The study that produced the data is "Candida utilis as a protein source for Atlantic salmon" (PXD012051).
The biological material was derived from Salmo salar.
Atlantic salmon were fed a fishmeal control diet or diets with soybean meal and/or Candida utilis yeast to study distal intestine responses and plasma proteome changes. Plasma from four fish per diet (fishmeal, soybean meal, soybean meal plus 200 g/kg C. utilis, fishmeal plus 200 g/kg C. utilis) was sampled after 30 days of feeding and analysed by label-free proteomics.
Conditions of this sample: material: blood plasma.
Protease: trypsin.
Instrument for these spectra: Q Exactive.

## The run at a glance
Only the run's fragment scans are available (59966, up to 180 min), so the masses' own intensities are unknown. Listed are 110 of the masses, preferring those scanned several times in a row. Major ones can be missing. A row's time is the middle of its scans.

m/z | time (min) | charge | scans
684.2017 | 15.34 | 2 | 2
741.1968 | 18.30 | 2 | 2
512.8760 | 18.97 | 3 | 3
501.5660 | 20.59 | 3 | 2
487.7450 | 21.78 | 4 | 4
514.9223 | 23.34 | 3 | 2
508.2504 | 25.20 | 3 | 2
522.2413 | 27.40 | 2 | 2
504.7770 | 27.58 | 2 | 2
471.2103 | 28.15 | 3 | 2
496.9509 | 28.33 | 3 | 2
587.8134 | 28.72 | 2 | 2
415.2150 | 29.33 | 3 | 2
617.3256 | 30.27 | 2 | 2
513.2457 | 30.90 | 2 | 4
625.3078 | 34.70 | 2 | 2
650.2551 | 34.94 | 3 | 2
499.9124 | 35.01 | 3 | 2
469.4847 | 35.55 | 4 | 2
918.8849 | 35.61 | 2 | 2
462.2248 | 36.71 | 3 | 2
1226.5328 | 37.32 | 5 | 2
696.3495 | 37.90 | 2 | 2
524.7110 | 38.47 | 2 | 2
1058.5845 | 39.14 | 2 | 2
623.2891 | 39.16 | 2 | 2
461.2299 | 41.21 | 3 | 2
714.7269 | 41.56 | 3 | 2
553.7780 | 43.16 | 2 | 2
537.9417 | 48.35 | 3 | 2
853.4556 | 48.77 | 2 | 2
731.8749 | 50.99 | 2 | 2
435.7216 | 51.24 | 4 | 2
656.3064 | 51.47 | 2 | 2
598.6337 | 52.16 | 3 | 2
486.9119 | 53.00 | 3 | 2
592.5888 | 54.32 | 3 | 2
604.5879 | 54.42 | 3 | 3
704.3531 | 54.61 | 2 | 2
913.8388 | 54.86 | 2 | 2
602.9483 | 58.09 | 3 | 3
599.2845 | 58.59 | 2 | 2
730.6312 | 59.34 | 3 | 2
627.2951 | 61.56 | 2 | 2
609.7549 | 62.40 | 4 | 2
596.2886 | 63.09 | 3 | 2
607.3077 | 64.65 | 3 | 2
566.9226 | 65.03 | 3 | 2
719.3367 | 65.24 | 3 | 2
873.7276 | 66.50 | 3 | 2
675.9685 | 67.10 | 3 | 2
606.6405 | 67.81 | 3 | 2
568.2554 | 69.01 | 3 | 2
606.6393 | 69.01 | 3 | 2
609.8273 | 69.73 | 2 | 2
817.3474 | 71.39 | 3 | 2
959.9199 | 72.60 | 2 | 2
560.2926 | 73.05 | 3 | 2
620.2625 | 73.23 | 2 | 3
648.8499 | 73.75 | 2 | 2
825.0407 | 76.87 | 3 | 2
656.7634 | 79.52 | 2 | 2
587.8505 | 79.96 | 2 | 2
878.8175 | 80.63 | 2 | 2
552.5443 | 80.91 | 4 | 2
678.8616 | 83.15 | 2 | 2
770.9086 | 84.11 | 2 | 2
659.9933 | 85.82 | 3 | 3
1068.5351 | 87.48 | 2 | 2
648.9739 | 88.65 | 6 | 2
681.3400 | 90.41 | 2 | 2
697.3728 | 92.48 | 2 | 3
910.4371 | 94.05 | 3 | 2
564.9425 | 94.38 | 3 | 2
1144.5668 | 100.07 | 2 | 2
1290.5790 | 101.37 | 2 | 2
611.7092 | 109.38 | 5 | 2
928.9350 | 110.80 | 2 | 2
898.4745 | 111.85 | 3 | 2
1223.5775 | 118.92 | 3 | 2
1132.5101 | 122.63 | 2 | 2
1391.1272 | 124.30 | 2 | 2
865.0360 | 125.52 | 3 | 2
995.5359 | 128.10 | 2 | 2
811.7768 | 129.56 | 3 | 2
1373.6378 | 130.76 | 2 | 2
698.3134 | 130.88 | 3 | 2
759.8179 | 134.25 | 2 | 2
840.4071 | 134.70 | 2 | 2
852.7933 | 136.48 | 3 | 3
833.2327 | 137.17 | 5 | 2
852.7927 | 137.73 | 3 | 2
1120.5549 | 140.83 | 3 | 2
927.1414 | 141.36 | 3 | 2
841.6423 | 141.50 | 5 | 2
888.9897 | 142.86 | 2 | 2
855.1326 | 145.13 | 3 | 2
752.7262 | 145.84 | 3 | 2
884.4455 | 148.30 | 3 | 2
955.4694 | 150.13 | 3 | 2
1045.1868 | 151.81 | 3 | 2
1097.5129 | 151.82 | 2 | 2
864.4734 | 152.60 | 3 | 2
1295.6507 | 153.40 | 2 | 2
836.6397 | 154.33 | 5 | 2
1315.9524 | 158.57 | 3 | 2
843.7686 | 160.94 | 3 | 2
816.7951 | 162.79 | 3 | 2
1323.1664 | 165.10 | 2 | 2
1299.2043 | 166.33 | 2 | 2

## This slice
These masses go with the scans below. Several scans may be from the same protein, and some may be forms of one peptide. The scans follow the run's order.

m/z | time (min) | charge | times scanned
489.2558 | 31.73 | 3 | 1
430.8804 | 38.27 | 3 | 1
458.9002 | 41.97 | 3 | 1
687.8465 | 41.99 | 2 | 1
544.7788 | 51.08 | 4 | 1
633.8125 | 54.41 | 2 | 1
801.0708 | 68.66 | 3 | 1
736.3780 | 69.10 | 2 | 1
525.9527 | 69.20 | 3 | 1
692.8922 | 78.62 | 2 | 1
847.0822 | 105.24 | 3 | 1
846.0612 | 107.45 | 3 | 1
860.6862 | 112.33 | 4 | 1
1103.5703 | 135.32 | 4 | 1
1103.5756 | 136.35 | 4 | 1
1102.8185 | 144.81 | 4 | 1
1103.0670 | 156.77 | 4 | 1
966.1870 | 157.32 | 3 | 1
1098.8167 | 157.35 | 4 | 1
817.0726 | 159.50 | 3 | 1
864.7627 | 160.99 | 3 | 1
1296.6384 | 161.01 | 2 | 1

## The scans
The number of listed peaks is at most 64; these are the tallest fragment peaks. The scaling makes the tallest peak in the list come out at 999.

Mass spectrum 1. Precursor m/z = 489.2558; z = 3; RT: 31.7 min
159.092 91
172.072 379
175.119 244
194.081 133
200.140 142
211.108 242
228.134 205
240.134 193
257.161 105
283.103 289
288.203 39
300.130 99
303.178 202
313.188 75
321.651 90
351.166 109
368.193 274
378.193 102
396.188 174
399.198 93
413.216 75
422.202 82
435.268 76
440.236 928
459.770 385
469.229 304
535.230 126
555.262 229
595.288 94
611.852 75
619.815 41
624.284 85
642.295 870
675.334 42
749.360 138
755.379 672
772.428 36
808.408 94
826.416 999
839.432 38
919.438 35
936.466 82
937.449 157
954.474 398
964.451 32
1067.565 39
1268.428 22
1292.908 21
Fragment matches: 175.12 -> y_1, 303.18 -> y_2, 440.24 -> y_3, 555.26 -> y_4, 642.30 -> y_5, 321.65 -> y_5^2+, 755.38 -> y_6, 378.19 -> y_6^2+, 826.42 -> y_7, 954.47 -> y_8, 1067.57 -> y_9, 619.82 -> y_11^2+, 228.13 -> b_2, 399.20 -> b_4, 624.28 -> y_5-18, 808.41 -> y_7-18, 936.47 -> y_8-18, 937.45 -> y_8-17, 469.23 -> y_8-17^2+, 675.33 -> y_12-17^2+, 211.11 -> b_2-17, 200.14 -> a_2, 257.16 -> a_3, 172.07 -> int. GN, 300.13 -> int. QGN, 313.19 -> int. IQA, 413.22 -> int. QGNI
Peptide: VQGNIQALSDHQR [99%]
From: Uncharacterized protein si:ch211-183d21.1 (si:ch211-183d21.1, A0A1S3NFZ3)

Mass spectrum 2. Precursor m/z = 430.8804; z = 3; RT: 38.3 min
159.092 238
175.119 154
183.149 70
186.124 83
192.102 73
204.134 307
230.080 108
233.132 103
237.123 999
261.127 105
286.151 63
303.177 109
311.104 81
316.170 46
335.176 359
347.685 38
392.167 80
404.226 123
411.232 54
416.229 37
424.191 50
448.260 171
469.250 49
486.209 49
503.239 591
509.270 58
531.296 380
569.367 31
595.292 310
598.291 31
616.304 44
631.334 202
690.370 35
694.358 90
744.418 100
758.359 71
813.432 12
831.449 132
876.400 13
Fragment matches: 175.12 -> y_1, 503.24 -> y_4, 631.33 -> y_5, 316.17 -> y_5^2+, 744.42 -> y_6, 831.45 -> y_7, 416.23 -> y_7^2+, 509.27 -> y_8^2+, 595.29 -> y_10^2+, 486.21 -> y_4-17, 813.43 -> y_7-18, 159.09 -> immonium W
Peptide: TGDWSIKPAC[Carbamidomethyl]R [99%]
From: Beta-2-glycoprotein 1 (LOC106564885, A0A1S3L7B6)

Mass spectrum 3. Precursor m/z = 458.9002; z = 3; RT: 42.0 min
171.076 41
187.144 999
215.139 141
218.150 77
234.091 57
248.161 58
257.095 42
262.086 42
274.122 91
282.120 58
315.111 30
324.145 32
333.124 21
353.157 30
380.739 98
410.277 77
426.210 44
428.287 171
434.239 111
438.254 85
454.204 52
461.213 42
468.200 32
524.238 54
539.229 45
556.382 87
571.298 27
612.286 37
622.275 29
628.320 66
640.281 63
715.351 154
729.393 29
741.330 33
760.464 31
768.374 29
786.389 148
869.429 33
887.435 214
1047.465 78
Fragment matches: 248.16 -> y_2, 434.24 -> y_3, 571.30 -> y_4, 628.32 -> y_5, 715.35 -> y_6, 786.39 -> y_7, 887.44 -> y_8, 1047.47 -> y_9, 524.24 -> y_9^2+, 215.14 -> b_2, 768.37 -> y_7-18, 869.43 -> y_8-18, 187.14 -> a_2, 234.09 -> int. C[Carbamidomethyl]T-28, 262.09 -> int. C[Carbamidomethyl]T, 274.12 -> int. IC[Carbamidomethyl], 282.12 -> int. SGH, 315.11 -> int. C[Carbamidomethyl]TA-18, 324.15 -> int. HW, 333.12 -> int. C[Carbamidomethyl]TA, 353.16 -> int. ASGH, 468.20 -> int. SGHW
Peptide: TIIC[Carbamidomethyl]TASGHWTK [99%]
From: Beta-2-glycoprotein 1 (LOC106564885, A0A1S3L7B6)

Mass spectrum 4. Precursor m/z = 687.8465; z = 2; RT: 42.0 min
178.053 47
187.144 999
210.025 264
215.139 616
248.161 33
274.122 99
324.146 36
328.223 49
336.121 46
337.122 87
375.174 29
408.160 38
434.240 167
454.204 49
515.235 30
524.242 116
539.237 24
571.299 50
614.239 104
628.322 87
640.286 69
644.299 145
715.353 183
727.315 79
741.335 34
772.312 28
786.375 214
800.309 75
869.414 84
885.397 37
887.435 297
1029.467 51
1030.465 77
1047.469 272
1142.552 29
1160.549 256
The same neutral mass as scan 3, in a different charge state and at about the same time. Shared peaks include that scan's y_2, y_3, y_4, y_5, y_6, y_8, y_9 and y_9^2+.
Fragment matches: 248.16 -> y_2, 434.24 -> y_3, 571.30 -> y_4, 628.32 -> y_5, 715.35 -> y_6, 887.44 -> y_8, 1047.47 -> y_9, 524.24 -> y_9^2+, 1160.55 -> y_10, 215.14 -> b_2, 328.22 -> b_3, 1029.47 -> y_9-18, 515.24 -> y_9-18^2+, 1142.55 -> y_10-18, 187.14 -> a_2, 274.12 -> int. IC[Carbamidomethyl], 324.15 -> int. HW
Peptide: TIIC[Carbamidomethyl]TASGHWTK [99%]
From: Beta-2-glycoprotein 1 (LOC106564885, A0A1S3L7B6)

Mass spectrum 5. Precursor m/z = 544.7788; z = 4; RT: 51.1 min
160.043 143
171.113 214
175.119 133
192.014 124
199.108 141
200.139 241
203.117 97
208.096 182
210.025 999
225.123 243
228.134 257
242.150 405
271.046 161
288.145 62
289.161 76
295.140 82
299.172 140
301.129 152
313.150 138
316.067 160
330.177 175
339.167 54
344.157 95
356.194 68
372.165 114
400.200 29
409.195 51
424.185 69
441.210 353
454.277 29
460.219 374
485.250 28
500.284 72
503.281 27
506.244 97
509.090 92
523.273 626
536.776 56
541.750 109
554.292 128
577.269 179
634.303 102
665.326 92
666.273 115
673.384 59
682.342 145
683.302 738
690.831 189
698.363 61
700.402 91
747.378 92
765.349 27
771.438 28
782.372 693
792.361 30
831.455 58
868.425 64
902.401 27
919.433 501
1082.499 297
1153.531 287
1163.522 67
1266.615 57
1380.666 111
Fragment matches: 175.12 -> y_1, 289.16 -> y_2, 523.27 -> y_4, 683.30 -> y_5, 782.37 -> y_6, 919.43 -> y_7, 460.22 -> y_7^2+, 1082.50 -> y_8, 541.75 -> y_8^2+, 1153.53 -> y_9, 577.27 -> y_9^2+, 1266.62 -> y_10, 1380.67 -> y_11, 690.83 -> y_11^2+, 747.38 -> y_12^2+, 868.43 -> y_14^2+, 242.15 -> b_2, 554.29 -> b_5, 409.20 -> y_3-17, 506.24 -> y_4-17, 666.27 -> y_5-17, 765.35 -> y_6-17, 902.40 -> y_7-17, 225.12 -> b_2-17, 665.33 -> b_6-17, 171.11 -> int. PT-28, 199.11 -> int. PT, 200.14 -> int. IN-28, 228.13 -> int. IN, 295.14 -> int. PTN-18, 299.17 -> int. NIA, 301.13 -> int. YH, 313.15 -> int. PTN, 344.16 -> int. TNQ, 356.19 -> int. NQI, 372.17 -> int. AYH, 400.20 -> int. YHV, 441.21 -> int. QPTN, 485.25 -> int. IAYH
Peptide: LQPTNQINIAYHVC[Carbamidomethyl]PHNR selected as M+1 [99%]
From: Vitamin K-dependent protein Z (prozb, A0A1S3MXU2)

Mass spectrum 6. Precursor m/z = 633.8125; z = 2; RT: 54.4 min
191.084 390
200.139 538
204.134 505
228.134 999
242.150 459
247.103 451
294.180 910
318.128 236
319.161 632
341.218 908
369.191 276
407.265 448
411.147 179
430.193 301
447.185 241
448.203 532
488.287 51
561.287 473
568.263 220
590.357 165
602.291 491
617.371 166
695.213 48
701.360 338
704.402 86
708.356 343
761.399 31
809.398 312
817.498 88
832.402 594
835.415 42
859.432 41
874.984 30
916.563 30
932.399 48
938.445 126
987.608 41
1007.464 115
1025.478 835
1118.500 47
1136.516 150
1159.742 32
Fragment matches: 204.13 -> y_2, 319.16 -> y_3, 448.20 -> y_4, 561.29 -> y_5, 708.36 -> y_6, 809.40 -> y_7, 938.45 -> y_8, 1025.48 -> y_9, 242.15 -> b_2, 430.19 -> y_4-18, 1007.46 -> y_9-18, 1136.52 -> y_10-17, 568.26 -> y_10-18^2+, 318.13 -> int. SET
Peptide: IQSETFLEDGK [90%] or IQSETFIEDGK [5%]
I/L variants: identical fragment masses.
From: Type-4 ice-structuring protein (AFP4, B5X6Y1)

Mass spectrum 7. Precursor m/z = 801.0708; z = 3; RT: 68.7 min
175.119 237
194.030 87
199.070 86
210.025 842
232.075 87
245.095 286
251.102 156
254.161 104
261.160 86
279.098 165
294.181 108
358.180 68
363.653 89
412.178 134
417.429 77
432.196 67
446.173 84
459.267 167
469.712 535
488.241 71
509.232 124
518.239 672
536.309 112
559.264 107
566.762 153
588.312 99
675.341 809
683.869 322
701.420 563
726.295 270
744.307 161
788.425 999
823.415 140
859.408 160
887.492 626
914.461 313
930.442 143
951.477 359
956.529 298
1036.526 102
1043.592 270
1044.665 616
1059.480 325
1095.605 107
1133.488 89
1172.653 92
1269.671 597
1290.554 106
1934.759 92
Fragment matches: 175.12 -> y_1, 459.27 -> y_5, 588.31 -> y_6, 675.34 -> y_7, 788.43 -> y_8, 887.49 -> y_9, 1043.59 -> y_11, 1269.67 -> y_13, 683.87 -> y_14^2+, 744.31 -> b_6, 469.71 -> b_8^2+, 518.24 -> b_9^2+, 566.76 -> b_10^2+, 726.30 -> b_6-18, 363.65 -> b_6-18^2+, 412.18 -> b_7-18^2+, 509.23 -> b_9-18^2+, 254.16 -> int. PR
Peptide: ENSC[Carbamidomethyl]PRPPPPPEGVVISEVGGAR [99%]
From: Uncharacterized protein si:ch211-183d21.1 (si:ch211-183d21.1, A0A1S3NFZ3)

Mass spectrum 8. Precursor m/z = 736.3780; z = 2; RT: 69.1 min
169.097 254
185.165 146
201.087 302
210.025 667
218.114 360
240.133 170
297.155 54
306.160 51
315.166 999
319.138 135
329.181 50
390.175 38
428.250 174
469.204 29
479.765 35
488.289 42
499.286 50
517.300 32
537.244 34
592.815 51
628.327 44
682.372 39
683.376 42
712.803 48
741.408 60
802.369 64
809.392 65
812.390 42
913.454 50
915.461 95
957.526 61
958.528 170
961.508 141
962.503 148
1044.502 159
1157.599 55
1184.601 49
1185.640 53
Fragment matches: 218.11 -> y_2, 315.17 -> y_3, 915.46 -> y_9, 428.25 -> b_4, 628.33 -> b_6, 741.41 -> b_7, 913.45 -> b_9, 1044.50 -> b_10, 1157.60 -> b_11, 201.09 -> y_2-17, 297.16 -> y_3-18, 169.10 -> int. PA
Peptide: LEKGEAIDGMIPAQ [99%]
From: creatine kinase (ckm2, B5DGP0)

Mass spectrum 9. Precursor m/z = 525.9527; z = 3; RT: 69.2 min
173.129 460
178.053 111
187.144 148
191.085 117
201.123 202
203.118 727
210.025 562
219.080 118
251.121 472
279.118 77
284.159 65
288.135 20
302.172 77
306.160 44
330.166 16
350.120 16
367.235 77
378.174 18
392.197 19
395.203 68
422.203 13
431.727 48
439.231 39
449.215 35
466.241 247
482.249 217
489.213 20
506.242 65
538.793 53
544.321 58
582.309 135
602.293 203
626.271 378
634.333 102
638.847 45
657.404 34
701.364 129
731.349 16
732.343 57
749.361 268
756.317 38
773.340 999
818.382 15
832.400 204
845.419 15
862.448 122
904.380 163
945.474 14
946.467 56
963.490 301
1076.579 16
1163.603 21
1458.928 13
Fragment matches: 392.20 -> y_3, 506.24 -> y_4, 634.33 -> y_5, 749.36 -> y_6, 862.45 -> y_7, 431.73 -> y_7^2+, 963.49 -> y_8, 482.25 -> y_8^2+, 1076.58 -> y_9, 538.79 -> y_9^2+, 1163.60 -> y_10, 582.31 -> y_10^2+, 638.85 -> y_11^2+, 489.21 -> y_4-17, 731.35 -> y_6-18, 732.34 -> y_6-17, 845.42 -> y_7-17, 945.47 -> y_8-18, 946.47 -> y_8-17, 284.16 -> int. SIT-18, 302.17 -> int. SIT, 330.17 -> int. TID
Peptide: EGLISITIDKNNMK [99%]
From: Uncharacterized protein si:ch211-183d21.1 (si:ch211-183d21.1, A0A1S3NFZ3)

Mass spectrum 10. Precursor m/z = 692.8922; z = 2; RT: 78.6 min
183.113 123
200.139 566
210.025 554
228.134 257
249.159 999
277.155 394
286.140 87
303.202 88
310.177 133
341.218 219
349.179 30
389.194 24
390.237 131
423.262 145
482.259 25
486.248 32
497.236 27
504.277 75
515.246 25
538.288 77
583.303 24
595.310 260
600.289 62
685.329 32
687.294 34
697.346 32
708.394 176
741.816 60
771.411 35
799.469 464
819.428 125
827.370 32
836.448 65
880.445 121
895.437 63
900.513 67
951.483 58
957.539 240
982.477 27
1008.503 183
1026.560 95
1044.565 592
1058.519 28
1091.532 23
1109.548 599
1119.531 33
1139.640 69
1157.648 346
Fragment matches: 504.28 -> y_4, 799.47 -> y_7, 900.51 -> y_8, 957.54 -> y_9, 1044.57 -> y_10, 1157.65 -> y_11, 228.13 -> b_2, 341.22 -> b_3, 1026.56 -> y_10-18, 1139.64 -> y_11-18, 200.14 -> a_2
Peptide: NLLSGTPVVTVER [99%]
From: a variant or close relative of Vitamin K-dependent protein Z (prozb, A0A1S3MXU2)

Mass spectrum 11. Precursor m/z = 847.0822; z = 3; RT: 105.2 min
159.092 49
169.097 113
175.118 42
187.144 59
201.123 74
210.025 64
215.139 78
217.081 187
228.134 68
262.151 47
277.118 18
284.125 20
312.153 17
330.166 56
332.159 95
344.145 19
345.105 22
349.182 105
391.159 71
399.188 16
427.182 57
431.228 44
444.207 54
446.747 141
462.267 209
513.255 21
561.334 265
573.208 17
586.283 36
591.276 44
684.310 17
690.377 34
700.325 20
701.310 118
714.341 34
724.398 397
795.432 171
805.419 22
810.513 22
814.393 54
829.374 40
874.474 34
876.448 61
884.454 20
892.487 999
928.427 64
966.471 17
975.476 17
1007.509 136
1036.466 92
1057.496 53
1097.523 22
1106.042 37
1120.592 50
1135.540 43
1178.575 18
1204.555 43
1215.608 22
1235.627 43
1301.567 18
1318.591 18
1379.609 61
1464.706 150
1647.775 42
Fragment matches: 175.12 -> y_1, 262.15 -> y_2, 349.18 -> y_3, 462.27 -> y_4, 561.33 -> y_5, 724.40 -> y_6, 795.43 -> y_7, 892.49 -> y_8, 446.75 -> y_8^2+, 1007.51 -> y_9, 1120.59 -> y_10, 1235.63 -> y_11, 1464.71 -> y_14, 217.08 -> b_2, 330.17 -> b_3, 444.21 -> b_4, 591.28 -> b_5, 332.16 -> y_3-17, 874.47 -> y_8-18, 966.47 -> y_18-17^2+, 312.15 -> b_3-18, 427.18 -> b_4-17, 701.31 -> b_13-18^2+, 169.10 -> int. PA, 201.12 -> int. LS, 228.13 -> int. LN, 277.12 -> int. FE, 284.13 -> int. DPA, 344.15 -> int. DDL, 345.11 -> int. GGDD, 391.16 -> int. NFE, 431.23 -> int. PAYV
Peptide: TDLNFENLKGGDDLDPAYVLSSR [99%]
From: a variant or close relative of creatine kinase (ckm2, B5DGP0)

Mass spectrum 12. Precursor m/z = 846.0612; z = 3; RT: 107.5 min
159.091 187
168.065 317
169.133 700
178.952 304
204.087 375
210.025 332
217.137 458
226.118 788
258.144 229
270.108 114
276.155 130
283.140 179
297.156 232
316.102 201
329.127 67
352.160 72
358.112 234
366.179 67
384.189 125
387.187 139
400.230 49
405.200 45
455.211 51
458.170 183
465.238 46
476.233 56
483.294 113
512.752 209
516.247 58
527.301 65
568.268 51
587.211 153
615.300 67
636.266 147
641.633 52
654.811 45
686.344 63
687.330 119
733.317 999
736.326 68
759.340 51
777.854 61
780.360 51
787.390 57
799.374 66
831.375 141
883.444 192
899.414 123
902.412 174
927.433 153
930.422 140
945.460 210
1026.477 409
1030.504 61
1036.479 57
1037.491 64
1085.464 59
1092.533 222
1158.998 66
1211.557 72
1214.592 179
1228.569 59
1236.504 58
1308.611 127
Fragment matches: 527.30 -> y_4, 687.33 -> y_5, 1026.48 -> y_8, 1211.56 -> y_10, 1308.61 -> y_11, 654.81 -> y_11^2+, 270.11 -> b_3, 516.25 -> b_5, 831.38 -> b_7, 902.41 -> b_8, 1228.57 -> b_11, 159.09 -> immonium W
Peptide: DPGVFWEAPQTPGQPNQC[Carbamidomethyl]PWPK [90%]
From: Uncharacterized protein si:ch211-183d21.1 (si:ch211-183d21.1, A0A1S3NFZ3)

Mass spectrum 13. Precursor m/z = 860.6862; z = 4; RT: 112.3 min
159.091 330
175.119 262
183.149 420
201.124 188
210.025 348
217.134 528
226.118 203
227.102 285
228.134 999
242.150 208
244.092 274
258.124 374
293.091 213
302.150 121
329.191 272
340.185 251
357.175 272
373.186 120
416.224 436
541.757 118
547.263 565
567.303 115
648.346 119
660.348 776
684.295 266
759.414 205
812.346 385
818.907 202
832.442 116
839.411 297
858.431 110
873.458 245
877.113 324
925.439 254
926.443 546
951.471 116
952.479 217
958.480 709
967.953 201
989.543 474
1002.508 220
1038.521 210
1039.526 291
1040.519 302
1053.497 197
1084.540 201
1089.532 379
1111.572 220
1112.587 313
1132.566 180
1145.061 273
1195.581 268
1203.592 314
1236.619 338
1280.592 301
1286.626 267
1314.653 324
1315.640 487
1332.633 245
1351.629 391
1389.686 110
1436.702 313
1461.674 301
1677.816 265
Fragment matches: 175.12 -> y_1, 329.19 -> y_3, 416.22 -> y_4, 547.26 -> y_5, 660.35 -> y_6, 759.41 -> y_7, 873.46 -> y_8, 1002.51 -> y_9, 1089.53 -> y_10, 1351.63 -> y_12, 1677.82 -> y_15, 839.41 -> y_15^2+, 1314.65 -> y_24^2+, 1436.70 -> y_26^2+, 228.13 -> b_2, 357.18 -> b_3, 567.30 -> b_5, 302.15 -> int. PFG, 340.19 -> int. EPL
Peptide: LNEPLPFGPSVSHLC[Carbamidomethyl]LPTKDFSENVLMSPGR selected as M+1 [99%]
From: Vitamin K-dependent protein Z (prozb, A0A1S3MXU2)

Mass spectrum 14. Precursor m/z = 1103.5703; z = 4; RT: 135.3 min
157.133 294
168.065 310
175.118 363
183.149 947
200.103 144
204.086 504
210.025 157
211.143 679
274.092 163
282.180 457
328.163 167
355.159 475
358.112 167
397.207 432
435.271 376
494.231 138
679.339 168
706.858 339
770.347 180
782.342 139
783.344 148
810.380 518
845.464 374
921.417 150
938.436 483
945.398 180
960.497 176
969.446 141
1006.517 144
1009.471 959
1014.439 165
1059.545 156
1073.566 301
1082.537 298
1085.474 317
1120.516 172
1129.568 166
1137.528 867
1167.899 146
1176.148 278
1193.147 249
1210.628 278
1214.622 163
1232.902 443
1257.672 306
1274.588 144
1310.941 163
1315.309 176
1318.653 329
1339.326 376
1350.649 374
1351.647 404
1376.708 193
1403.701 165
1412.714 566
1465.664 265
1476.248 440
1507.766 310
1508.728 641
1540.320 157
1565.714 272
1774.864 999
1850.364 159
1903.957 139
Fragment matches: 175.12 -> y_1, 435.27 -> y_3, 679.34 -> y_5, 810.38 -> y_6, 938.44 -> y_7, 1009.47 -> y_8, 1137.53 -> y_9, 1350.65 -> y_11, 1465.66 -> y_12, 1774.86 -> y_15, 1507.77 -> y_26^2+, 282.18 -> b_3, 921.42 -> y_7-17, 1120.52 -> y_9-17, 157.13 -> a_2, 328.16 -> int. QAQ, 397.21 -> int. PLAD, 1351.65 -> y_11 13C
Peptide: LAPLADNMQAQLKPLAENM[Oxidation]QAQLKPLVDNVQAQMEDLFR selected as M+3 [45%] or LAPLADNM[Oxidation]QAQLKPLAENMQAQLKPLVDNVQAQMEDLFR selected as M+3 [20%] or LAPLADN[Deamidated]MQAQLKPLAENM[Oxidation]QAQLKPLVDNVQAQMEDLFR selected as M+2 [10%]
From: Type-4 ice-structuring protein (AFP4, B5X6Y1), if the peptide is right

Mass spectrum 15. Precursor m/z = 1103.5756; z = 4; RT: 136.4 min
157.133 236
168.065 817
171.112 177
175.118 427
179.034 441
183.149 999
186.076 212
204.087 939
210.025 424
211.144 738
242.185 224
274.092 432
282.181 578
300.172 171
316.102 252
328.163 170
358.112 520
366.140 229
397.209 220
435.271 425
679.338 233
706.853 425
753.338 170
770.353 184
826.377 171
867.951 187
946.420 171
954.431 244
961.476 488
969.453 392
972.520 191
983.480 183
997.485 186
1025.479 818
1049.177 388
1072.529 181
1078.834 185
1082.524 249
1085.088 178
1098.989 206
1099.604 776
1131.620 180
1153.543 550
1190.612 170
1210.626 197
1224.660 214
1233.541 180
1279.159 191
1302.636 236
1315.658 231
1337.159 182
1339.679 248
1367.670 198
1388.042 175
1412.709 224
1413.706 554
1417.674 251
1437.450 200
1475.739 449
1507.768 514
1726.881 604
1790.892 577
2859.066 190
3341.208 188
Fragment matches: 175.12 -> y_1, 435.27 -> y_3, 679.34 -> y_5, 826.38 -> y_6, 954.43 -> y_7, 1025.48 -> y_8, 1153.54 -> y_9, 1790.89 -> y_15, 1302.64 -> y_22^2+, 1507.77 -> y_26^2+, 282.18 -> b_3, 961.48 -> y_8-64, 1417.67 -> y_12-64, 1726.88 -> y_15-64, 157.13 -> a_2, 328.16 -> int. QAQ, 397.21 -> int. PLAD
Peptide: LAPLADNMQAQLKPLAENMQAQLKPLVDNVQAQM[Oxidation]EDLFR selected as M+3 [75%] or LAPLADN[Deamidated]MQAQLKPLAENMQAQLKPLVDNVQAQM[Oxidation]EDLFR selected as M+2 [5%]
The 1 Da shift has two readings: isotope or deamidation.
From: Type-4 ice-structuring protein (AFP4, B5X6Y1), if the peptide is right

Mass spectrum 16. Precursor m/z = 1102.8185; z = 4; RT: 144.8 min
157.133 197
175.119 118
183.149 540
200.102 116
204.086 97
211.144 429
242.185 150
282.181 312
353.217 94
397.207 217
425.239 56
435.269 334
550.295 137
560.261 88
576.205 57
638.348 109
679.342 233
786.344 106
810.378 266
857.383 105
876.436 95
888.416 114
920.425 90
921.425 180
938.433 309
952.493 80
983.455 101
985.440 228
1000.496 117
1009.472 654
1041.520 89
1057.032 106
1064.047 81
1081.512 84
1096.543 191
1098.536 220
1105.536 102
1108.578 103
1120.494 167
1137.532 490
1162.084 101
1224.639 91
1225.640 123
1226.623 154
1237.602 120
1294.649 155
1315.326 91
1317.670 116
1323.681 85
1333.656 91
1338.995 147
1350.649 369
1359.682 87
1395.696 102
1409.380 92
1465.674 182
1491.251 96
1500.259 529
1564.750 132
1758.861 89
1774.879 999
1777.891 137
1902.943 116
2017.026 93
Fragment matches: 175.12 -> y_1, 435.27 -> y_3, 550.30 -> y_4, 679.34 -> y_5, 810.38 -> y_6, 938.43 -> y_7, 1009.47 -> y_8, 1137.53 -> y_9, 1350.65 -> y_11, 1465.67 -> y_12, 1564.75 -> y_13, 1774.88 -> y_15, 1902.94 -> y_16, 1294.65 -> y_22^2+, 282.18 -> b_3, 1041.52 -> b_10, 1317.67 -> b_24^2+, 920.43 -> y_7-18, 921.43 -> y_7-17, 1120.49 -> y_9-17, 560.26 -> y_9-18^2+, 1064.05 -> y_18-17^2+, 1491.25 -> y_26-17^2+, 157.13 -> a_2, 183.15 -> int. PL-28, 200.10 -> int. QA, 211.14 -> int. PL, 242.19 -> int. LK, 353.22 -> int. APLA, 397.21 -> int. PLAD, 425.24 -> int. PLVD, 638.35 -> int. PLVDNV
Peptide: LAPLADNM[Oxidation]QAQLKPLAENMQAQLKPLVDNVQAQMEDLFR [80%] or LAPLADNMQAQLKPLAENM[Oxidation]QAQLKPLVDNVQAQMEDLFR [5%]
The fragments leave the site open.
From: Type-4 ice-structuring protein (AFP4, B5X6Y1)

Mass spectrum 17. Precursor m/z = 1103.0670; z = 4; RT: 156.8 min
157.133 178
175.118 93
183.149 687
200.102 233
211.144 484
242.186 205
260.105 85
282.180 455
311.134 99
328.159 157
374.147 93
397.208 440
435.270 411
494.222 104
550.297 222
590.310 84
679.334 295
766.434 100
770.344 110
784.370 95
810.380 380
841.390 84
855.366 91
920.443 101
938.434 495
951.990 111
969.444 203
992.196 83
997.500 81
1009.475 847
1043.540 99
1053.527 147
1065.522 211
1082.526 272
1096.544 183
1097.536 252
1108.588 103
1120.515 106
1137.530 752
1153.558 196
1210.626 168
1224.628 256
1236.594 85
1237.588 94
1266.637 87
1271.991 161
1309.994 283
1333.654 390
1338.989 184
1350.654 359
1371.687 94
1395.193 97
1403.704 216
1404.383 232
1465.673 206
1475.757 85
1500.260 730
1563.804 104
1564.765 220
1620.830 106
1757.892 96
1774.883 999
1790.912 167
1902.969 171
Fragment matches: 175.12 -> y_1, 435.27 -> y_3, 550.30 -> y_4, 679.33 -> y_5, 810.38 -> y_6, 938.43 -> y_7, 1009.48 -> y_8, 1137.53 -> y_9, 1236.59 -> y_10, 1350.65 -> y_11, 1465.67 -> y_12, 1774.88 -> y_15, 1902.97 -> y_16, 951.99 -> y_16^2+, 1563.80 -> y_27^2+, 282.18 -> b_3, 1120.52 -> y_9-17, 1790.91 -> b_33-18^2+, 157.13 -> a_2, 183.15 -> int. PL-28, 200.10 -> int. QA, 211.14 -> int. PL, 242.19 -> int. LK, 260.11 -> int. MQ, 328.16 -> int. QAQ, 374.15 -> int. NMQ, 397.21 -> int. PLAD, 1237.59 -> y_10 13C
Peptide: LAPLADNM[Oxidation]QAQLKPLAENMQAQLKPLVDNVQAQMEDLFR selected as M+1 [50%] or LAPLADNM[Oxidation]QAQLKPLAEN[Deamidated]MQAQLKPLVDNVQAQMEDLFR [15%] or LAPLADNMQAQLKPLAENM[Oxidation]QAQ[Deamidated]LKPLVDNVQAQMEDLFR [10%] or LAPLADNM[Oxidation]QAQLKPLAENMQAQ[Deamidated]LKPLVDNVQAQMEDLFR [10%]
From: Type-4 ice-structuring protein (AFP4, B5X6Y1), if the peptide is right

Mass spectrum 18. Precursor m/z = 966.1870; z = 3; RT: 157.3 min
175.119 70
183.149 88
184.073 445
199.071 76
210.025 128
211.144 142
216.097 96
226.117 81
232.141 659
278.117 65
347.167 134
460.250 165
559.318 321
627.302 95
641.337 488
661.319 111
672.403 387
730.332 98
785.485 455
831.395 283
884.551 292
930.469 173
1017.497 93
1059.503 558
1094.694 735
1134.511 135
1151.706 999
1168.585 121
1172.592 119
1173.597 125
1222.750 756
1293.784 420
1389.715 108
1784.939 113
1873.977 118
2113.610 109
Fragment matches: 175.12 -> y_1, 232.14 -> y_2, 347.17 -> y_3, 460.25 -> y_4, 559.32 -> y_5, 672.40 -> y_6, 785.49 -> y_7, 884.55 -> y_8, 1094.69 -> y_10, 1151.71 -> y_11, 1222.75 -> y_12, 1293.78 -> y_13, 627.30 -> b_7, 831.40 -> b_9, 930.47 -> b_10, 1059.50 -> b_11, 1172.59 -> b_12, 183.15 -> int. PL-28, 211.14 -> int. PL, 216.10 -> int. SQ, 226.12 -> int. AGP, 1173.60 -> b_12 13C
Peptide: LGGGQVDGFVELSESQAAGPLVLLVLDGR [99%]
From: Uncharacterized protein si:ch211-183d21.1 (si:ch211-183d21.1, A0A1S3NFZ3)

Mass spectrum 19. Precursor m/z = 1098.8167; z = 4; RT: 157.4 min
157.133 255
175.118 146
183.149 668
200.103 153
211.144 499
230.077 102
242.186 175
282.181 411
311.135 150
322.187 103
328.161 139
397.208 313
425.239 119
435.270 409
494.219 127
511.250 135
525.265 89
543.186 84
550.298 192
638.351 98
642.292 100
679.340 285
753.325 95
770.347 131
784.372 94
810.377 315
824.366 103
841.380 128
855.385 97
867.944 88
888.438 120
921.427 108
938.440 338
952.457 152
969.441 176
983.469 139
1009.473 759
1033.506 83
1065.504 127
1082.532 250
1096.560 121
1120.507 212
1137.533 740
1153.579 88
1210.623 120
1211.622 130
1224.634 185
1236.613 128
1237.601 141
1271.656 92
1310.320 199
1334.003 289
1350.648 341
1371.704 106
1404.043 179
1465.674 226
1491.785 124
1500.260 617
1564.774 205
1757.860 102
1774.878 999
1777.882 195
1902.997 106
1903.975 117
Fragment matches: 175.12 -> y_1, 322.19 -> y_2, 435.27 -> y_3, 550.30 -> y_4, 679.34 -> y_5, 810.38 -> y_6, 938.44 -> y_7, 1009.47 -> y_8, 1137.53 -> y_9, 1236.61 -> y_10, 1350.65 -> y_11, 1465.67 -> y_12, 1774.88 -> y_15, 282.18 -> b_3, 1491.79 -> b_14, 1120.51 -> y_9-17, 1757.86 -> y_15-17, 157.13 -> a_2, 183.15 -> int. PL-28, 200.10 -> int. QA, 211.14 -> int. PL, 230.08 -> int. DN, 242.19 -> int. LK, 328.16 -> int. QAQ, 397.21 -> int. PLAD, 425.24 -> int. PLVD, 511.25 -> int. PLADN, 525.27 -> int. PLAEN, 638.35 -> int. PLVDNV, 642.29 -> int. PLADNM
Peptide: LAPLADNMQAQLKPLAENMQAQLKPLVDNVQAQMEDLFR [85%]
From: Type-4 ice-structuring protein (AFP4, B5X6Y1)

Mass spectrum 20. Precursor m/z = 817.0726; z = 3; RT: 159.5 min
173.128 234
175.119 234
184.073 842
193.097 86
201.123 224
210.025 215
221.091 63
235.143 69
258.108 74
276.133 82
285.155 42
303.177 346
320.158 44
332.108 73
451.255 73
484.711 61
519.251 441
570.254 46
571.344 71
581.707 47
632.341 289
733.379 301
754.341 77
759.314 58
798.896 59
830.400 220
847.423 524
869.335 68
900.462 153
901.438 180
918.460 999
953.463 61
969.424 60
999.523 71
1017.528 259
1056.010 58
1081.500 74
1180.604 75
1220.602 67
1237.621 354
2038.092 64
Fragment matches: 175.12 -> y_1, 303.18 -> y_2, 519.25 -> y_4, 632.34 -> y_5, 733.38 -> y_6, 847.42 -> y_7, 918.46 -> y_8, 1017.53 -> y_9, 1180.60 -> y_10, 1237.62 -> y_11, 754.34 -> b_6, 830.40 -> y_7-17, 900.46 -> y_8-18, 901.44 -> y_8-17, 999.52 -> y_9-18, 1220.60 -> y_11-17, 1081.50 -> b_9-18, 173.13 -> int. LS-28, 193.10 -> int. GY-28, 201.12 -> int. LS, 221.09 -> int. GY, 258.11 -> int. QE, 276.13 -> int. FQ, 285.16 -> int. VAN, 320.16 -> int. GYV
Peptide: VSFQEYMTLIGYVANTLSEQR [99%]
From: Protein S100-A16-like (s10ag, M4V3J1)

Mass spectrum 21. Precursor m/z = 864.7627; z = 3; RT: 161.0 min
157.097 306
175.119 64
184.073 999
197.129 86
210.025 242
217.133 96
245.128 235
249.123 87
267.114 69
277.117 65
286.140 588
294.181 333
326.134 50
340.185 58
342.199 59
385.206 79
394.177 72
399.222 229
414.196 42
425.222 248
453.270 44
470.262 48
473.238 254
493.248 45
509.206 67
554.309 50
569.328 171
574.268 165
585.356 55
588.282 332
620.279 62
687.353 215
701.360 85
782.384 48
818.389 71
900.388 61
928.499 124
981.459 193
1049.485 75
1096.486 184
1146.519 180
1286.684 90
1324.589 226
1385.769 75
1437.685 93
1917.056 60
Fragment matches: 294.18 -> y_2, 425.22 -> y_3, 588.28 -> y_4, 687.35 -> y_5, 818.39 -> y_6, 981.46 -> y_7, 1096.49 -> y_8, 1324.59 -> y_10, 1437.69 -> y_11, 157.10 -> b_2, 286.14 -> b_3, 399.22 -> b_4, 569.33 -> b_6, 217.13 -> int. PF-28, 245.13 -> int. PF, 394.18 -> int. YMV, 414.20 -> int. AIND, 473.24 -> int. DPFI, 509.21 -> int. DYMV
Peptide: GVEIVAINDPFIDLDYMVYMFK [99%]
From: Glyceraldehyde-3-phosphate dehydrogenase (gapdh, Q2A665)

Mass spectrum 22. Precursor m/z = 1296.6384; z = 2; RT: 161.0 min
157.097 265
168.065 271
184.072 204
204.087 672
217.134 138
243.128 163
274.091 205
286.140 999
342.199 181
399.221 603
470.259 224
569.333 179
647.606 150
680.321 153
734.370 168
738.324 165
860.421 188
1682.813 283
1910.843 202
The same neutral mass as scan 21, at another charge and at about the same time. Recurring here: scan 21's b_2, b_3, b_4 and b_6.
Fragment matches: 1910.84 -> y_15, 157.10 -> b_2, 286.14 -> b_3, 399.22 -> b_4, 569.33 -> b_6, 342.20 -> int. VEI
Peptide: GVEIVAINDPFIDLDYMVYMFK [60%]
From: Glyceraldehyde-3-phosphate dehydrogenase (gapdh, Q2A665), if the peptide is right

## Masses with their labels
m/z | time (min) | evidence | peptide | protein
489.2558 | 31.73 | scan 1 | VQGNIQALSDHQR | si:ch211-183d21.1
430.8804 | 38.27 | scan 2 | TGDWSIKPAC[Carbamidomethyl]R | Beta-2-glycoprotein 1 (A0A1S3L7B6)
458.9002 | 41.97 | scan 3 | TIIC[Carbamidomethyl]TASGHWTK | Beta-2-glycoprotein 1 (A0A1S3L7B6)
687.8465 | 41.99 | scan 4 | TIIC[Carbamidomethyl]TASGHWTK | Beta-2-glycoprotein 1 (A0A1S3L7B6)
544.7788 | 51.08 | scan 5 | LQPTNQINIAYHVC[Carbamidomethyl]PHNR selected as M+1 | prozb
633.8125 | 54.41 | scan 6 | IQSETFLEDGK | AFP4
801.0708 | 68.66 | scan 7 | ENSC[Carbamidomethyl]PRPPPPPEGVVISEVGGAR | si:ch211-183d21.1
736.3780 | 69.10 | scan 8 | LEKGEAIDGMIPAQ | ckm2
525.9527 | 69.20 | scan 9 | EGLISITIDKNNMK | si:ch211-183d21.1
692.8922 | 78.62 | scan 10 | NLLSGTPVVTVER | a variant or close relative of prozb
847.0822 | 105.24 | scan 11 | TDLNFENLKGGDDLDPAYVLSSR | a variant or close relative of ckm2
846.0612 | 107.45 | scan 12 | DPGVFWEAPQTPGQPNQC[Carbamidomethyl]PWPK | si:ch211-183d21.1
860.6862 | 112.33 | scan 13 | LNEPLPFGPSVSHLC[Carbamidomethyl]LPTKDFSENVLMSPGR selected as M+1 | prozb
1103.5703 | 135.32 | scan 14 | LAPLADNMQAQLKPLAENM[Oxidation]QAQLKPLVDNVQAQMEDLFR selected as M+3 (only a guess) | AFP4, if the peptide is right
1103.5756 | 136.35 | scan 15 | LAPLADNMQAQLKPLAENMQAQLKPLVDNVQAQM[Oxidation]EDLFR selected as M+3 (uncertain) | AFP4, if the peptide is right
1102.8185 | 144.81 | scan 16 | LAPLADNM[Oxidation]QAQLKPLAENMQAQLKPLVDNVQAQMEDLFR (site uncertain) | AFP4
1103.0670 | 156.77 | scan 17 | LAPLADNM[Oxidation]QAQLKPLAENMQAQLKPLVDNVQAQMEDLFR selected as M+1 (uncertain) | AFP4, if the peptide is right
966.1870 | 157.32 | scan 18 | LGGGQVDGFVELSESQAAGPLVLLVLDGR | si:ch211-183d21.1
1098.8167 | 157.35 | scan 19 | LAPLADNMQAQLKPLAENMQAQLKPLVDNVQAQMEDLFR | AFP4
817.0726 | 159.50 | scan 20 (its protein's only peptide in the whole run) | VSFQEYMTLIGYVANTLSEQR | s10ag (rests on one peptide)
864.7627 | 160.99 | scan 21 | GVEIVAINDPFIDLDYMVYMFK | gapdh
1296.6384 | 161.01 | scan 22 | GVEIVAINDPFIDLDYMVYMFK (uncertain) | gapdh, if the peptide is right

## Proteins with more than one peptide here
- Scans 1, 7, 9, 12 and 18: 5 peptides of Uncharacterized protein si:ch211-183d21.1 (si:ch211-183d21.1, A0A1S3NFZ3). These scans cover residues 224-252, 267-280, 360-381, 585-607 and 839-851 of its 928 residues.
- Scans 2, 3 and 4: 2 peptides of Beta-2-glycoprotein 1 (LOC106564885, A0A1S3L7B6). These scans cover residues 65-76 and 253-263 of its 351 residues.
- Scans 5, 10 and 13: 3 peptides of Vitamin K-dependent protein Z (prozb, A0A1S3MXU2) or of its close relatives.
- Scans 6, 16 and 19: 2 peptides of Type-4 ice-structuring protein (AFP4, B5X6Y1). These scans cover residues 51-61 and 71-109 of its 120 residues. Scans 14, 15 and 17 may belong here too.
- Scans 8 and 11: 2 peptides of creatine kinase (ckm2, B5DGP0) or of its close relatives.